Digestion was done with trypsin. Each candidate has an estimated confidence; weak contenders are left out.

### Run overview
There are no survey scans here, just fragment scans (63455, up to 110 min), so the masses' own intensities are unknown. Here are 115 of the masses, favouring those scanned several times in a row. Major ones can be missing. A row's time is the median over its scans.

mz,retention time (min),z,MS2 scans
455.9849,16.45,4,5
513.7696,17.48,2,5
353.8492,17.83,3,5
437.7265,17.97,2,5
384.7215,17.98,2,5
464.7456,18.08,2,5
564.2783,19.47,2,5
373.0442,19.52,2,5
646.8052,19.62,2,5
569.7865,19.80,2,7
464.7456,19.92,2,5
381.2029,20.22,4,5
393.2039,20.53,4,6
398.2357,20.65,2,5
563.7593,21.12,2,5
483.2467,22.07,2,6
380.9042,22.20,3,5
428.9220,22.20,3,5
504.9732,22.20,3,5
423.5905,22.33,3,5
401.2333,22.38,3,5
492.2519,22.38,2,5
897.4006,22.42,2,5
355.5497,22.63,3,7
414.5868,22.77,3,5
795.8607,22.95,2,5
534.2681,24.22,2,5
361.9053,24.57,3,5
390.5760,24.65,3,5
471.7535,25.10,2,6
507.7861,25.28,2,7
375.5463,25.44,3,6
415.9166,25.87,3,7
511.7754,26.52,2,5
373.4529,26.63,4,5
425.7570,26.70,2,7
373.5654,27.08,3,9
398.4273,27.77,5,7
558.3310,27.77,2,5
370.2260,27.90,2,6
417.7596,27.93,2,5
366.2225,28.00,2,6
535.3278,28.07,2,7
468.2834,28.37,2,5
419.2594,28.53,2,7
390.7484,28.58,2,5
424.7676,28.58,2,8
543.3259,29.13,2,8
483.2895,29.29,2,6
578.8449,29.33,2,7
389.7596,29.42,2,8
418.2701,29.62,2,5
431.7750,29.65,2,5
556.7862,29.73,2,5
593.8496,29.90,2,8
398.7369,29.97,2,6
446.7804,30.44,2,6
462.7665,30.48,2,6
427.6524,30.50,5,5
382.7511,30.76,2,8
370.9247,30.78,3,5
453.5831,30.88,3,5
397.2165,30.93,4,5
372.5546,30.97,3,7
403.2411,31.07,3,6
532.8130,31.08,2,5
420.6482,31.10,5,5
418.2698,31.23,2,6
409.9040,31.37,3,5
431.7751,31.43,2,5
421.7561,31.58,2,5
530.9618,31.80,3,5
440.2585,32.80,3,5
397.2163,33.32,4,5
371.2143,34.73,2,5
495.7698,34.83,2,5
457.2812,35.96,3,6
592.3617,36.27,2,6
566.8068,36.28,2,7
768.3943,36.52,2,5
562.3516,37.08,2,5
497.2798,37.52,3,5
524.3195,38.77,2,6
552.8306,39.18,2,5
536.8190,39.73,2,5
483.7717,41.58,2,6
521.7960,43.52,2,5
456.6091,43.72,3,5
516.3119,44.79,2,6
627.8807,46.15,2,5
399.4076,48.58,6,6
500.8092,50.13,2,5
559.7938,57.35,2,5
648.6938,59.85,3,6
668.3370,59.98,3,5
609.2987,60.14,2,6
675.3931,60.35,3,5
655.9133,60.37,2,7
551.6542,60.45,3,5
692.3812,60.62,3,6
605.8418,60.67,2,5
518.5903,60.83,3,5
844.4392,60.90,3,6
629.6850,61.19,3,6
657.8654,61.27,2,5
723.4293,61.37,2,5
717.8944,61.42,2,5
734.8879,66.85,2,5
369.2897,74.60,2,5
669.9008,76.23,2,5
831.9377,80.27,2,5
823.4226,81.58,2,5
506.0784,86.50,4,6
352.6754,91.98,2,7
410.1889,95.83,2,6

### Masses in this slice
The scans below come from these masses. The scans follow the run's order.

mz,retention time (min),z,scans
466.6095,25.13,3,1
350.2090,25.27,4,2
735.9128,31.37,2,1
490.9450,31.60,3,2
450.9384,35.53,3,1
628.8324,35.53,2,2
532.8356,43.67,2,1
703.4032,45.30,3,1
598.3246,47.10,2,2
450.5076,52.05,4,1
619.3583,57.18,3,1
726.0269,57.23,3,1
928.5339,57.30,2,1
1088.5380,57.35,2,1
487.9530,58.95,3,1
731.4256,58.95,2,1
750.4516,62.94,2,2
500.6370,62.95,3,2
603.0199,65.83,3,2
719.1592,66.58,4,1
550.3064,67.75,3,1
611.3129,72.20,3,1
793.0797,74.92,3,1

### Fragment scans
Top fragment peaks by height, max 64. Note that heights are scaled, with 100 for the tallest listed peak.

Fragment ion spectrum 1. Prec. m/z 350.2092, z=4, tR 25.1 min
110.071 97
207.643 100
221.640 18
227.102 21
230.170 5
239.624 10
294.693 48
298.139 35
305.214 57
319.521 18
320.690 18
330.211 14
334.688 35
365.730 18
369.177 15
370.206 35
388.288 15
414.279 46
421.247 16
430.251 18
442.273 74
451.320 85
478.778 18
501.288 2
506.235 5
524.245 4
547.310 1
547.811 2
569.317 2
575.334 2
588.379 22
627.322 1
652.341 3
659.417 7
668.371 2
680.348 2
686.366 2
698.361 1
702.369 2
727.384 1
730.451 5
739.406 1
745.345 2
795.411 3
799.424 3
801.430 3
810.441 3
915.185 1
Explained peaks: 110.07 Imm-H; 221.64 b1++; 227.10 internal PE; 294.69 y2++; 298.14 internal PEA; 305.21 cleaved tag; 319.52 y6+++; 330.21 y3++; 334.69 b3++; 365.73 y4++; 369.18 internal PEAA; 370.21 b4++; 414.28 a1; 421.25 y5-H2O++; 430.25 y5++; 442.27 b1; 451.32 y1; 478.78 y6++; 506.24 internal PEAAH; 588.38 y2; 659.42 y3; 668.37 b3; 730.45 y4; 739.41 b4; 810.44 b5
Likeliest peptide: (tmtpro)-HPEAAHK(tmtpro)
Confidence: 0.99

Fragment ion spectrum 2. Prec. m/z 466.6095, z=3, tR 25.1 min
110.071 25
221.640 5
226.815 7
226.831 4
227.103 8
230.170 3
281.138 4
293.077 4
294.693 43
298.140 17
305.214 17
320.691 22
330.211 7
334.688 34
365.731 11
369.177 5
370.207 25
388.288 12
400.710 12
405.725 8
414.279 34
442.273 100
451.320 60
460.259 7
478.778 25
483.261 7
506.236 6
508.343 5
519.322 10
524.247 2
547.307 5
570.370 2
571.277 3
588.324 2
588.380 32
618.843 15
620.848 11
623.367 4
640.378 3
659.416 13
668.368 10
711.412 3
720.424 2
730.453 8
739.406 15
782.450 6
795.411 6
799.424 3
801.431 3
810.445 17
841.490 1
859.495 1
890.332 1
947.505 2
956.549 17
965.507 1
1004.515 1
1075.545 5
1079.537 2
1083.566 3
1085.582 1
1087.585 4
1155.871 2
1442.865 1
Same neutral mass as scan 1, at another charge and at about the same time. Recurring here: scan 1's y1, y2, y2++, y3, y3++, y4, y4++ and y6++.
Explained peaks: 110.07 Imm-H; 221.64 b1++; 227.10 internal PE; 294.69 y2++; 298.14 internal PEA; 305.21 cleaved tag; 330.21 y3++; 334.69 b3++; 365.73 y4++; 369.18 internal PEAA; 370.21 b4++; 405.73 b5++; 414.28 a1; 442.27 b1; 451.32 y1; 478.78 y6++; 506.24 internal PEAAH; 570.37 y2-H2O; 588.38 y2; 640.38 a3; 659.42 y3; 668.37 b3; 711.41 a4; 730.45 y4; 739.41 b4; 782.45 a5; 810.45 b5; 841.49 y5-H2O; 859.50 y5; 947.51 b6; 956.55 y6
Likeliest peptide: (tmtpro)-HPEAAHK(tmtpro)
Confidence: 0.99

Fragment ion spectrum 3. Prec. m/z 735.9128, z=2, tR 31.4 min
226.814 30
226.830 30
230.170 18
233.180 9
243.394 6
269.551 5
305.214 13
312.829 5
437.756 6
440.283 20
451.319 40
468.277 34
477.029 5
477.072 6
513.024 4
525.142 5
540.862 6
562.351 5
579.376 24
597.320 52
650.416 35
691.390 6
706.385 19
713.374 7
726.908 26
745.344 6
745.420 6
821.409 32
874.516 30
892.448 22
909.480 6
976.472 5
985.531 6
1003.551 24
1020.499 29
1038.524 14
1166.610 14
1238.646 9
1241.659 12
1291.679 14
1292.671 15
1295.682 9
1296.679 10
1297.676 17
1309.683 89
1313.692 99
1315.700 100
Explained peaks: 305.21 cleaved tag; 437.76 y5++; 440.28 a1; 451.32 y1; 468.28 b1; 562.35 y2-NH3; 579.38 y2; 597.32 b2; 650.42 y3; 706.39 a3; 726.91 parent-H2O++; 821.41 b4; 892.45 b5; 985.53 y6-H2O; 1003.55 y6; 1020.50 b6
Likeliest peptide: (tmtpro)-YEHSAQK(tmtpro)
Confidence: 0.98

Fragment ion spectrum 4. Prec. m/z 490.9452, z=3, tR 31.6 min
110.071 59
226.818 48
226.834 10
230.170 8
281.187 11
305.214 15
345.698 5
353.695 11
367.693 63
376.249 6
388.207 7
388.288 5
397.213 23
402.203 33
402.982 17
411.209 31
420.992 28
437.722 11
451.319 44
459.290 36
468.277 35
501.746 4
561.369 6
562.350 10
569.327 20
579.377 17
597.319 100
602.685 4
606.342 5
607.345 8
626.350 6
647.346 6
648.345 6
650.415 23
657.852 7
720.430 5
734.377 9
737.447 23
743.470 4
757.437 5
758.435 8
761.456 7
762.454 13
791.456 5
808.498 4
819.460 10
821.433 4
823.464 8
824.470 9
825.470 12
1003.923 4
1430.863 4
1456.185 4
Same neutral mass as scan 3, in a different charge state and at about the same time. Shared peaks include that scan's b1, b2, y1, y2 and y3.
Explained peaks: 110.07 Imm-H; 305.21 cleaved tag; 367.69 b3++; 402.20 b4-H2O++; 411.21 b4++; 437.72 b5-H2O++; 451.32 y1; 468.28 b1; 501.75 b6-H2O++; 561.37 y2-H2O; 562.35 y2-NH3; 569.33 a2; 579.38 y2; 597.32 b2; 650.42 y3; 734.38 b3; 737.45 y4
Likeliest peptide: (tmtpro)-YEHSAQK(tmtpro)
Confidence: 0.99

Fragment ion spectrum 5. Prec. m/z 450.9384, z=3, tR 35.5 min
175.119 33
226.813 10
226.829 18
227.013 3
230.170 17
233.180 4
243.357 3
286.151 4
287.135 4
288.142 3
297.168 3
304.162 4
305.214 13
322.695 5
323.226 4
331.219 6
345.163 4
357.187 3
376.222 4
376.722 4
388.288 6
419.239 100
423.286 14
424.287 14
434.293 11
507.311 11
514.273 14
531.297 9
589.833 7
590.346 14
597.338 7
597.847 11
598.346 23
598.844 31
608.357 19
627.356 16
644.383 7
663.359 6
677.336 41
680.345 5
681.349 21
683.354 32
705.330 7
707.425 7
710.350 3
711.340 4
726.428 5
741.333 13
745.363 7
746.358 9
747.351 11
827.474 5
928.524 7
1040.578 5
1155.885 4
Explained peaks: 175.12 y1; 305.21 cleaved tag; 322.70 y5++; 331.22 y2; 357.19 internal AER; 507.31 b2; 514.27 y4-NH3; 531.30 y4; 590.35 b3-H2O; 608.36 b3; 627.36 y5-NH3; 644.38 y5; 707.43 b4; 726.43 y6-NH3; 827.47 y7-NH3; 928.52 y8-NH3
Likeliest peptide: (tmtpro)-TTTVIAERR
Confidence: 0.95

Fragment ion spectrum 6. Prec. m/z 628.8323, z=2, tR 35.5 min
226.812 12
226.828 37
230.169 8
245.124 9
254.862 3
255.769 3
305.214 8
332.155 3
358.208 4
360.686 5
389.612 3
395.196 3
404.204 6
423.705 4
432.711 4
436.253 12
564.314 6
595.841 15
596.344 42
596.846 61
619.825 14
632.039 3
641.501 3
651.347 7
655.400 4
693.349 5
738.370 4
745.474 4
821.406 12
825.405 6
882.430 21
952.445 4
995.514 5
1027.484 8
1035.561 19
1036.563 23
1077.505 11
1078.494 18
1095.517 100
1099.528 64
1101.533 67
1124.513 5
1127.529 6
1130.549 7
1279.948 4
Explained peaks: 245.12 y2-NH3; 305.21 cleaved tag; 358.21 y3-NH3; 436.25 b1; 564.31 b2; 619.83 parent-H2O++; 651.35 b3; 693.35 y7; 738.37 b4; 821.41 y8; 825.41 b5; 882.43 b6; 995.51 b7
Likeliest peptide: (tmtpro)-MQSSSGLSR
Confidence: 0.99

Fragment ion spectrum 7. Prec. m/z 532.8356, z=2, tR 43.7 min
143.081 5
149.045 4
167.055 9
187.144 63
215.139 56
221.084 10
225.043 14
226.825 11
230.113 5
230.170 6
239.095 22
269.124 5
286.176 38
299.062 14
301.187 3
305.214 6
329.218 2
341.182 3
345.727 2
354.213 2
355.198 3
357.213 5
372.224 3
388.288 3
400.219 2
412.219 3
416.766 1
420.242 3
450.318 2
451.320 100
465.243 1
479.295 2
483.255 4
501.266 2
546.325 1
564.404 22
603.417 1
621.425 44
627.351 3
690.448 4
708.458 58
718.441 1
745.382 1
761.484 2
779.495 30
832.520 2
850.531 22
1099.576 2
Explained peaks: 143.08 internal AA; 187.14 a2; 215.14 b2; 230.11 internal AAS; 286.18 b3; 305.21 cleaved tag; 329.22 a4; 345.73 y4-H2O++; 357.21 b4; 416.77 y6-H2O++; 451.32 y1; 483.26 b6-H2O; 501.27 b6; 564.40 y2; 603.42 y3-H2O; 621.43 y3; 690.45 y4-H2O; 708.46 y4; 761.48 y5-H2O; 779.50 y5; 832.52 y6-H2O; 850.53 y6
Likeliest peptide: TLAASGIK(tmtpro)
Confidence: 0.99

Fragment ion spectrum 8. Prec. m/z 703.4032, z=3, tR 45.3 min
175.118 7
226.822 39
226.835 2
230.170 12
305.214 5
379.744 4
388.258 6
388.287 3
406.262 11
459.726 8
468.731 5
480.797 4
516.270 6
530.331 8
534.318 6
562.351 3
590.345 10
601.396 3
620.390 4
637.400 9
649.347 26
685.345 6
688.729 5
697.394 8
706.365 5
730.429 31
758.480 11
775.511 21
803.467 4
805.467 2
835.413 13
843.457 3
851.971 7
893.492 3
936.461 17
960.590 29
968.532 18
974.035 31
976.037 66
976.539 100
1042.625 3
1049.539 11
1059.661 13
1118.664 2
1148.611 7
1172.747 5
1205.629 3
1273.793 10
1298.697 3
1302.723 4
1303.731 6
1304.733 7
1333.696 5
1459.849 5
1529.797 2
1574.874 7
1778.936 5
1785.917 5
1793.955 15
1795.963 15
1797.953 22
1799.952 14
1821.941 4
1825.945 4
Explained peaks: 175.12 y1; 305.21 cleaved tag; 379.74 y4-NH3++; 388.26 y4++; 406.26 b1; 480.80 y6++; 530.33 y7++; 534.32 b2; 601.40 internal PAK(tmtpro); 637.40 y9++; 649.35 b3; 697.39 parent-H2O+++; 706.37 b4; 730.43 y11++; 758.48 y4-NH3; 775.51 y4; 835.41 b5; 843.46 y13-NH3++; 851.97 y13++; 936.46 b6; 960.59 y6; 1042.63 y7-NH3; 1049.54 b7; 1059.66 y7; 1148.61 b8; 1172.75 y8; 1205.63 b9; 1273.79 y9; 1333.70 b10; 1459.85 y11; 1574.87 y12
Likeliest peptide: (tmtpro)-TQDGETLVGQPAK(tmtpro)R
Confidence: 0.99

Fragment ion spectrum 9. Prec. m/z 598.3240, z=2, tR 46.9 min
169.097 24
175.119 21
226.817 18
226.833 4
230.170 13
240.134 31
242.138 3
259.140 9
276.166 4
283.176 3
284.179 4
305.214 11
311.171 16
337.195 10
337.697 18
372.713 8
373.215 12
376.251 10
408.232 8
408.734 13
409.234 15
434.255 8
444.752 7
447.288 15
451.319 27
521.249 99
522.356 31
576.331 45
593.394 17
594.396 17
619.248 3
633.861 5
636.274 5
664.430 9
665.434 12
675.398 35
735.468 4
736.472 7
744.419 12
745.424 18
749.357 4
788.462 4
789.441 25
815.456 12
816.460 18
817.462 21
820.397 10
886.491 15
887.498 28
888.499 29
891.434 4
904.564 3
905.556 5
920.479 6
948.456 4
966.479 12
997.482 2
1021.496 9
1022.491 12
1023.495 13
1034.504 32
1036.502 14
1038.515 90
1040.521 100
Explained peaks: 175.12 y1; 259.14 y2-NH3; 276.17 y2; 305.21 cleaved tag; 376.25 b1; 447.29 b2; 521.25 y4; 619.25 y5-NH3; 636.27 y5; 675.40 b4; 749.36 y6; 789.44 b5; 820.40 y7; 920.48 b6
Likeliest peptide: (tmtpro)-AALDNMTR
Confidence: 0.99

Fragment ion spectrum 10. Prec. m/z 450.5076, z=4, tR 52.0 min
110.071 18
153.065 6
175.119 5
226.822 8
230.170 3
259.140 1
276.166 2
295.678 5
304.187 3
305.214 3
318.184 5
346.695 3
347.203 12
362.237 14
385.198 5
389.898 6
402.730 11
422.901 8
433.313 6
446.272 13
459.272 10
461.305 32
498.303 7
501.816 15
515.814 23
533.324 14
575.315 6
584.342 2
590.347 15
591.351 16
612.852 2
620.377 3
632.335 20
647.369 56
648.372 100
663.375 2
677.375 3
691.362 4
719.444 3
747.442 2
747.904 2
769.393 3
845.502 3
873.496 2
Explained peaks: 110.07 Imm-H; 175.12 y1; 259.14 y2-NH3; 276.17 y2; 305.21 cleaved tag; 347.20 y3; 385.20 y7++; 389.90 b7+++; 402.73 b4++; 422.90 y11+++; 446.27 y4; 459.27 b5++; 498.30 internal DRLI; 515.81 b6++; 533.32 b2; 575.32 y5; 584.34 b7++; 612.85 b8++; 632.34 y6; 677.38 b9++; 691.36 y12++; 769.39 y7
Likeliest peptide: (tmtpro)-IDDRLIHGQ(deam)VATR
Confidence: 0.99

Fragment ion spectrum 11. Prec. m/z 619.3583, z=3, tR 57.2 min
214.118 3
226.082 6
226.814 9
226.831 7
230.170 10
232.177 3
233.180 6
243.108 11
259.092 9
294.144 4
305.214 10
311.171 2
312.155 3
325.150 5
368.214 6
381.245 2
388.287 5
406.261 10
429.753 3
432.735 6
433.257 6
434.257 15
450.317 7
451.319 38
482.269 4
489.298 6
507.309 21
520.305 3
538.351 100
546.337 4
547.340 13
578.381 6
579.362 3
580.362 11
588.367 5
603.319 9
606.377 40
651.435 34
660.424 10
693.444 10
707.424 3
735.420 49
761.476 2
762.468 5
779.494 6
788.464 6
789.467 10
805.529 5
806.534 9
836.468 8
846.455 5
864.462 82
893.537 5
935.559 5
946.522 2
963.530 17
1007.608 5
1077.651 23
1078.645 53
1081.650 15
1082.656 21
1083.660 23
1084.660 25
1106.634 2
Explained peaks: 214.12 internal VN; 243.11 internal NQ; 259.09 internal EE; 305.21 cleaved tag; 381.25 y4-H2O++; 406.26 b1; 451.32 y1; 489.30 b2-H2O; 507.31 b2; 538.35 y2; 578.38 a3; 588.37 b3-H2O; 606.38 b3; 651.44 y3; 707.42 a4; 735.42 b4; 761.48 y4-H2O; 762.47 y4-NH3; 779.49 y4; 836.47 a5; 846.46 b5-H2O; 864.46 b5; 893.54 y5; 963.53 b6
Likeliest peptide: (tmtpro)-TTVEEVNQLSK(tmtpro)
Confidence: 0.99

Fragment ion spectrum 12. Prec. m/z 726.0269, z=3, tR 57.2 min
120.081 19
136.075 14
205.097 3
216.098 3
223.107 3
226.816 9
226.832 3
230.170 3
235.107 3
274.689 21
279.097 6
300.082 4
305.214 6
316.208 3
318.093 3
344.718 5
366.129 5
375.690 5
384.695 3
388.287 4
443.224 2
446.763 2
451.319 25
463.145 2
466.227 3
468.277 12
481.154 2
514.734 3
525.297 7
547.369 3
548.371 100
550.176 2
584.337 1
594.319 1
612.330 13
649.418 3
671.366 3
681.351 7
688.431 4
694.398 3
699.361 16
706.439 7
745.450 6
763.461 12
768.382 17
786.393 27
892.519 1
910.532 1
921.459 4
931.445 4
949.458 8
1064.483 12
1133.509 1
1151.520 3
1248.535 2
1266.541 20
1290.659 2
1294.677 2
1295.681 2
Explained peaks: 120.08 Imm-F; 136.08 Imm-Y; 205.10 internal FG; 216.10 internal GGT; 274.69 y2++; 279.10 internal YD; 300.08 internal DSD-H2O; 305.21 cleaved tag; 316.21 y3-H2O++; 318.09 internal DSD; 344.72 y4-H2O++; 366.13 internal SYD; 446.76 y6-H2O++; 451.32 y1; 468.28 b1; 481.15 internal YDSD; 525.30 b2; 548.37 y2; 584.34 a3; 594.32 b3-H2O; 612.33 b3; 649.42 y3; 671.37 a4; 681.35 b4-H2O; 688.43 y4-H2O; 699.36 b4; 706.44 y4; 745.45 y5-H2O; 763.46 y5; 768.38 b5-H2O; 786.39 b5; 892.52 y6-H2O; 910.53 y6; 921.46 a6; 931.45 b6-H2O; 949.46 b6; 1064.48 b7; 1133.51 b8-H2O; 1151.52 b8; 1248.54 b9-H2O; 1266.54 b9
Likeliest peptide: (tmtpro)-YGSSSYDSDFGGTPK(tmtpro)
Confidence: 0.99

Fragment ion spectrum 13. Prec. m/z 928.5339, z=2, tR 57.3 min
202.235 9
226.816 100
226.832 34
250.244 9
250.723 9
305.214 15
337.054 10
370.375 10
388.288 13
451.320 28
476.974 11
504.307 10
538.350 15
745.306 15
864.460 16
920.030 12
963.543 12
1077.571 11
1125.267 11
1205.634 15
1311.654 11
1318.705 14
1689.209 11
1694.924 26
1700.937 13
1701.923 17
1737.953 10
Same neutral mass as scan 11, in a different charge state and at about the same time. Recurring here: scan 11's b5, b6, y1 and y2.
Explained peaks: 305.21 cleaved tag; 451.32 y1; 538.35 y2; 864.46 b5; 920.03 parent-NH3++; 963.54 b6; 1077.57 b7; 1205.63 b8; 1318.71 b9
Likeliest peptide: (tmtpro)-TTVEEVNQLSK(tmtpro)
Confidence: 0.99

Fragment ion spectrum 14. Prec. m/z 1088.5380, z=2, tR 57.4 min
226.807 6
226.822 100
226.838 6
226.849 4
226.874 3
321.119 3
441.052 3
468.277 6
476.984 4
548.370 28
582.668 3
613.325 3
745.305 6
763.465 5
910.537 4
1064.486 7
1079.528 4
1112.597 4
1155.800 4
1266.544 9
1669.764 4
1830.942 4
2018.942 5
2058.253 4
Same neutral mass as scan 12, at another charge and at about the same time. Recurring here: that scan's b1, b7, b9, y2, y5 and y6.
Explained peaks: 468.28 b1; 548.37 y2; 763.47 y5; 910.54 y6; 1064.49 b7; 1079.53 parent-H2O++; 1112.60 y8; 1266.54 b9
Likeliest peptide: (tmtpro)-YGSSSYDSDFGGTPK(tmtpro)
Confidence: 0.90

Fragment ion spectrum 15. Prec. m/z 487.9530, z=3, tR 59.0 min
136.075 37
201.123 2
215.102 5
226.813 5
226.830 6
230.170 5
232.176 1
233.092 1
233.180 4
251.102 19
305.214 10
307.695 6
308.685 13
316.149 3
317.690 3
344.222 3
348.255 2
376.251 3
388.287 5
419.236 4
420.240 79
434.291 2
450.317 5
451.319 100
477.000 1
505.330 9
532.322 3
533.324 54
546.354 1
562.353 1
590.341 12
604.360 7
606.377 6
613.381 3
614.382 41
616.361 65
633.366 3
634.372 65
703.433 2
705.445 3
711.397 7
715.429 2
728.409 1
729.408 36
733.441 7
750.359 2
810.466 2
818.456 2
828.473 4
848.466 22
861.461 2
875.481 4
Explained peaks: 136.08 Imm-Y; 201.12 internal TV; 215.10 internal VD; 305.21 cleaved tag; 307.70 y2++; 316.15 internal TVD; 420.24 b1; 434.29 y1-NH3; 451.32 y1; 505.33 a2; 533.32 b2; 606.38 a3; 614.38 y2; 616.36 b3-H2O; 634.37 b3; 705.45 a4; 711.40 y3-H2O; 715.43 b4-H2O; 729.41 y3; 733.44 b4; 810.47 y4-H2O; 828.47 y4; 848.47 b5
Likeliest peptide: (tmtpro)-DITVDYK(tmtpro)
Confidence: 0.99

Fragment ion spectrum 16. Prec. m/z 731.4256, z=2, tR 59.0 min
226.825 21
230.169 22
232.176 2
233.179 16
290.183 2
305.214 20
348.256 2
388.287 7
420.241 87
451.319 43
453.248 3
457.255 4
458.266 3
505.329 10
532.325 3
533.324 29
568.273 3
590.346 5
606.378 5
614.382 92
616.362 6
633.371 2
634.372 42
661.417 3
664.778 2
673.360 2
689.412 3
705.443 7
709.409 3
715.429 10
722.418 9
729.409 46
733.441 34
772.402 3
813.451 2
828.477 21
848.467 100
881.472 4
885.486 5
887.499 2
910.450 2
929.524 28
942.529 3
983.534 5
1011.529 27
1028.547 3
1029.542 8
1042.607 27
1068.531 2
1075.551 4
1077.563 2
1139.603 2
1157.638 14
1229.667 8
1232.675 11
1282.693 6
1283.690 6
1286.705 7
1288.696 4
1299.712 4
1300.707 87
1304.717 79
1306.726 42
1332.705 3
Same neutral mass as scan 15, at another charge and at about the same time. Recurring here: scan 15's b2, b3, b4, b5, y1, y2, y3 and y4.
Explained peaks: 305.21 cleaved tag; 420.24 b1; 451.32 y1; 505.33 a2; 533.32 b2; 606.38 a3; 614.38 y2; 616.36 b3-H2O; 634.37 b3; 705.44 a4; 715.43 b4-H2O; 722.42 parent-H2O++; 729.41 y3; 733.44 b4; 828.48 y4; 848.47 b5; 929.52 y5; 983.53 a6; 1011.53 b6; 1042.61 y6
Likeliest peptide: (tmtpro)-DITVDYK(tmtpro)
Confidence: 0.99

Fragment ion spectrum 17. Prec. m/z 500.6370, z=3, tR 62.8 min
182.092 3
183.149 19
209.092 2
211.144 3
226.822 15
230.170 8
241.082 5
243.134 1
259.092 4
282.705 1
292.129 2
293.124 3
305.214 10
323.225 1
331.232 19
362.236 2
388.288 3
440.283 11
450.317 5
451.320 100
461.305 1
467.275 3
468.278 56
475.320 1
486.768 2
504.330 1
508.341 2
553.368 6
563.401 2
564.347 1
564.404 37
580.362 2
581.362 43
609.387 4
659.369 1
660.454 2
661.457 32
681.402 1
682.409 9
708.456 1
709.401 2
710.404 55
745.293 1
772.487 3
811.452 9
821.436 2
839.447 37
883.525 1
Explained peaks: 183.15 internal PI-CO; 211.14 internal PI; 241.08 internal EE-H2O; 243.13 internal IE; 259.09 internal EE; 282.71 y2++; 305.21 cleaved tag; 331.23 y3++; 440.28 a1; 451.32 y1; 468.28 b1; 553.37 a2; 564.40 y2; 581.36 b2; 661.46 y3; 682.41 a3; 710.40 b3; 772.49 y4-H2O; 811.45 a4; 821.44 b4-H2O; 839.45 b4
Likeliest peptide: (tmtpro)-YIEEPIK(tmtpro)
Confidence: 0.95

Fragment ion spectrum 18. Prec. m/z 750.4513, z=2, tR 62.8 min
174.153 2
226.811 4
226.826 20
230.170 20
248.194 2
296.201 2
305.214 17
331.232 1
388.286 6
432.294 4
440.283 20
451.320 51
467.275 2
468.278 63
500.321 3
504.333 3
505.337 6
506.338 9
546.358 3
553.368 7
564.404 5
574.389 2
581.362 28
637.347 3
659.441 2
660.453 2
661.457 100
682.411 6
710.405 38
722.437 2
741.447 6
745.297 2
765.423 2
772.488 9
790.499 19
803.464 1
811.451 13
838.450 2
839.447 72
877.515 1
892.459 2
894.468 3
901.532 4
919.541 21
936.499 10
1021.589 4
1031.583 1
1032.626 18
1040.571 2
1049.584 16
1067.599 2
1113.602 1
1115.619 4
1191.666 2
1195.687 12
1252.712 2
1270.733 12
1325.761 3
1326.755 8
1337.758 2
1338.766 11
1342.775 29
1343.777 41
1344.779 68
The same neutral mass as scan 17, in a different charge state and at about the same time. Shared peaks include scan 17's b1, b2, b3, b4, y1, y2 and y3.
Explained peaks: 305.21 cleaved tag; 440.28 a1; 451.32 y1; 468.28 b1; 553.37 a2; 564.40 y2; 581.36 b2; 661.46 y3; 682.41 a3; 710.41 b3; 741.45 parent-H2O++; 772.49 y4-H2O; 790.50 y4; 811.45 a4; 839.45 b4; 901.53 y5-H2O; 919.54 y5; 936.50 b5; 1021.59 a6; 1031.58 b6-H2O; 1032.63 y6; 1049.58 b6
Likeliest peptide: (tmtpro)-YIEEPIK(tmtpro)
Confidence: 0.99

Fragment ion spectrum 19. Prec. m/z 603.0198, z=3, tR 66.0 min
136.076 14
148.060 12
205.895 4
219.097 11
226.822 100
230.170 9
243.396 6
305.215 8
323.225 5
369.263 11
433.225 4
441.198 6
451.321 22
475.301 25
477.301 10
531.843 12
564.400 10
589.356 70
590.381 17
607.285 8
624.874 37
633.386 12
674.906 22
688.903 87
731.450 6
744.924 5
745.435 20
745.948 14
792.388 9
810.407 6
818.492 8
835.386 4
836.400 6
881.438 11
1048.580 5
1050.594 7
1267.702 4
Explained peaks: 148.06 y1; 219.10 y2; 305.22 cleaved tag; 369.26 b1++; 441.20 internal PDLD; 475.30 b3++; 531.84 b4++; 589.36 b5++; 624.87 b6++; 688.90 b7++
Likeliest peptide: (tmtpro)-K(tmtpro)PDLDAQLVAE
Confidence: 0.99

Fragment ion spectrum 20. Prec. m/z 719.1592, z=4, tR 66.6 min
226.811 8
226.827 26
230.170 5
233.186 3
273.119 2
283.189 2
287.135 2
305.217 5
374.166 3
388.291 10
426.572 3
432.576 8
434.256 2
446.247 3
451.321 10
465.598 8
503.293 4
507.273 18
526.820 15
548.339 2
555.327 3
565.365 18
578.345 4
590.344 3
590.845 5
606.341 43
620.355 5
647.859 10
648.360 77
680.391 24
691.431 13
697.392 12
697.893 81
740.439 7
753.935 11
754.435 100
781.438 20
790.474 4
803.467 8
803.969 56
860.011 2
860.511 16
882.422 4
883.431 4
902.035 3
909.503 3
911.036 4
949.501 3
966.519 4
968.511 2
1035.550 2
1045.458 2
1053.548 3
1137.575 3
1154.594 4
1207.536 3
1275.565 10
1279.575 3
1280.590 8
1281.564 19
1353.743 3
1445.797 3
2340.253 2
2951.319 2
Explained peaks: 273.12 internal SGQ; 287.14 internal GQT; 305.22 cleaved tag; 374.17 internal TSGQ; 446.25 y5-H2O++; 451.32 y1; 526.82 b4++; 548.34 y2-NH3; 555.33 b5++; 565.37 y2; 590.85 b6++; 648.36 b7++; 680.39 y3; 697.89 b8++; 754.44 b9++; 781.44 y4; 803.97 b10++; 860.51 b11++; 902.04 b12-H2O++; 909.50 y5; 911.04 b12++; 949.50 y6-NH3; 966.52 y6; 1035.55 y7-H2O; 1053.55 y7; 1137.58 y8-NH3; 1154.59 y8
Likeliest peptide: (tmtpro)-ADEK(tmtpro)GADVLVLTSGQTDNK(tmtpro)
Confidence: 0.99

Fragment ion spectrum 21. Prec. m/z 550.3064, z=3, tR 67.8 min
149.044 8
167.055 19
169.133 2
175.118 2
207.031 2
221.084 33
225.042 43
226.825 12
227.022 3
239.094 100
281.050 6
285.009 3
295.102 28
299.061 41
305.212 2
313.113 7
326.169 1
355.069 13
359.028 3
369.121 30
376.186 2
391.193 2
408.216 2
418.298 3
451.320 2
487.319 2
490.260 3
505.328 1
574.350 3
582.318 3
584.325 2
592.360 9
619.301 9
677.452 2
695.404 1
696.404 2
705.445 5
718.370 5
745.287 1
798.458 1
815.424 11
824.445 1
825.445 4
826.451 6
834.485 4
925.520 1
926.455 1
Explained peaks: 175.12 y1; 305.21 cleaved tag; 391.19 y3; 408.22 y7++; 418.30 b1; 487.32 b2-H2O; 490.26 y4; 505.33 b2; 574.35 b3-H2O; 592.36 b3; 619.30 y5; 677.45 a4; 705.45 b4; 718.37 y6; 815.42 y7; 834.49 b5; 926.46 y8-H2O
Likeliest peptide: (tmtpro)-LSSLEPVEVSER
Confidence: 0.90

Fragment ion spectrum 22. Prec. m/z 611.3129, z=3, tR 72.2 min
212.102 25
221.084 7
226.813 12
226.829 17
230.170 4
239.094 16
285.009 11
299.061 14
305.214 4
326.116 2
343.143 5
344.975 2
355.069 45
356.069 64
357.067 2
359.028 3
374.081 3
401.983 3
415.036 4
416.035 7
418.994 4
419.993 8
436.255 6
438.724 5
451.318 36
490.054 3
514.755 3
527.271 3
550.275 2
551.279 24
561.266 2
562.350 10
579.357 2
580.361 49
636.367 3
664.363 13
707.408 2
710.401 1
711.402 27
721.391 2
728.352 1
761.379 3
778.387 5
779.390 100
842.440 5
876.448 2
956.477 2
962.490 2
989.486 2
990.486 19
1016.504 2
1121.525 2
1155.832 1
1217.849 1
Explained peaks: 212.10 internal PN; 305.21 cleaved tag; 343.14 internal PNM; 436.26 b1; 451.32 y1; 527.27 y6++; 551.28 b2; 562.35 y2-H2O; 580.36 y2; 636.37 a3; 664.36 b3; 711.40 y3; 761.38 b4-H2O; 779.39 b4; 842.44 y4; 876.45 b5; 956.48 y5; 962.49 a6; 990.49 b6; 1121.53 b7
Likeliest peptide: (tmtpro)-MDLDPNMMEK(tmtpro)
Confidence: 0.99

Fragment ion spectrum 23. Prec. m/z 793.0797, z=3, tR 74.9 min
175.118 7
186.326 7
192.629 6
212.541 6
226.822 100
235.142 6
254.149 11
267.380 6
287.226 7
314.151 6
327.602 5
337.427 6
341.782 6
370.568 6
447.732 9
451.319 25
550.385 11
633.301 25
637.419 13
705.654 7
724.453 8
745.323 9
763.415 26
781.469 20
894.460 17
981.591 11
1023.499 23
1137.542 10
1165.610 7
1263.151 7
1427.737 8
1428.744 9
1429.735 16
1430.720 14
Explained peaks: 451.32 y1; 550.39 y2; 637.42 y3; 724.45 y4; 763.42 b4; 781.47 y5; 894.46 b5; 981.59 y7; 1023.50 b6; 1137.54 b7
Likeliest peptide: (tmtpro)-SIEEMENQMSLGSSVK(tmtpro)
Confidence: 0.99

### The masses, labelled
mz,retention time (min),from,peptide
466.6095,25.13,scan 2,(tmtpro)-HPEAAHK(tmtpro)
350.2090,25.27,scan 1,(tmtpro)-HPEAAHK(tmtpro)
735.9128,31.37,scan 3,(tmtpro)-YEHSAQK(tmtpro)
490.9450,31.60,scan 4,(tmtpro)-YEHSAQK(tmtpro)
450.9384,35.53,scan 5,(tmtpro)-TTTVIAERR
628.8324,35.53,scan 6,(tmtpro)-MQSSSGLSR
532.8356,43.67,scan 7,TLAASGIK(tmtpro)
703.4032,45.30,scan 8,(tmtpro)-TQDGETLVGQPAK(tmtpro)R
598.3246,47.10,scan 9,(tmtpro)-AALDNMTR
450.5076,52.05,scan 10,(tmtpro)-IDDRLIHGQ(deam)VATR
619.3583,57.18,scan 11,(tmtpro)-TTVEEVNQLSK(tmtpro)
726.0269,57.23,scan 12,(tmtpro)-YGSSSYDSDFGGTPK(tmtpro)
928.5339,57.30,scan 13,(tmtpro)-TTVEEVNQLSK(tmtpro)
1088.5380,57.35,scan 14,(tmtpro)-YGSSSYDSDFGGTPK(tmtpro)
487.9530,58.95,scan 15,(tmtpro)-DITVDYK(tmtpro)
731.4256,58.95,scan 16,(tmtpro)-DITVDYK(tmtpro)
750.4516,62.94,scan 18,(tmtpro)-YIEEPIK(tmtpro)
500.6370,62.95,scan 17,(tmtpro)-YIEEPIK(tmtpro)
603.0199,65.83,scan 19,(tmtpro)-K(tmtpro)PDLDAQLVAE
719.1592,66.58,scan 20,(tmtpro)-ADEK(tmtpro)GADVLVLTSGQTDNK(tmtpro)
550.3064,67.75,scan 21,(tmtpro)-LSSLEPVEVSER
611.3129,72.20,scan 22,(tmtpro)-MDLDPNMMEK(tmtpro)
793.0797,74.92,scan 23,(tmtpro)-SIEEMENQMSLGSSVK(tmtpro)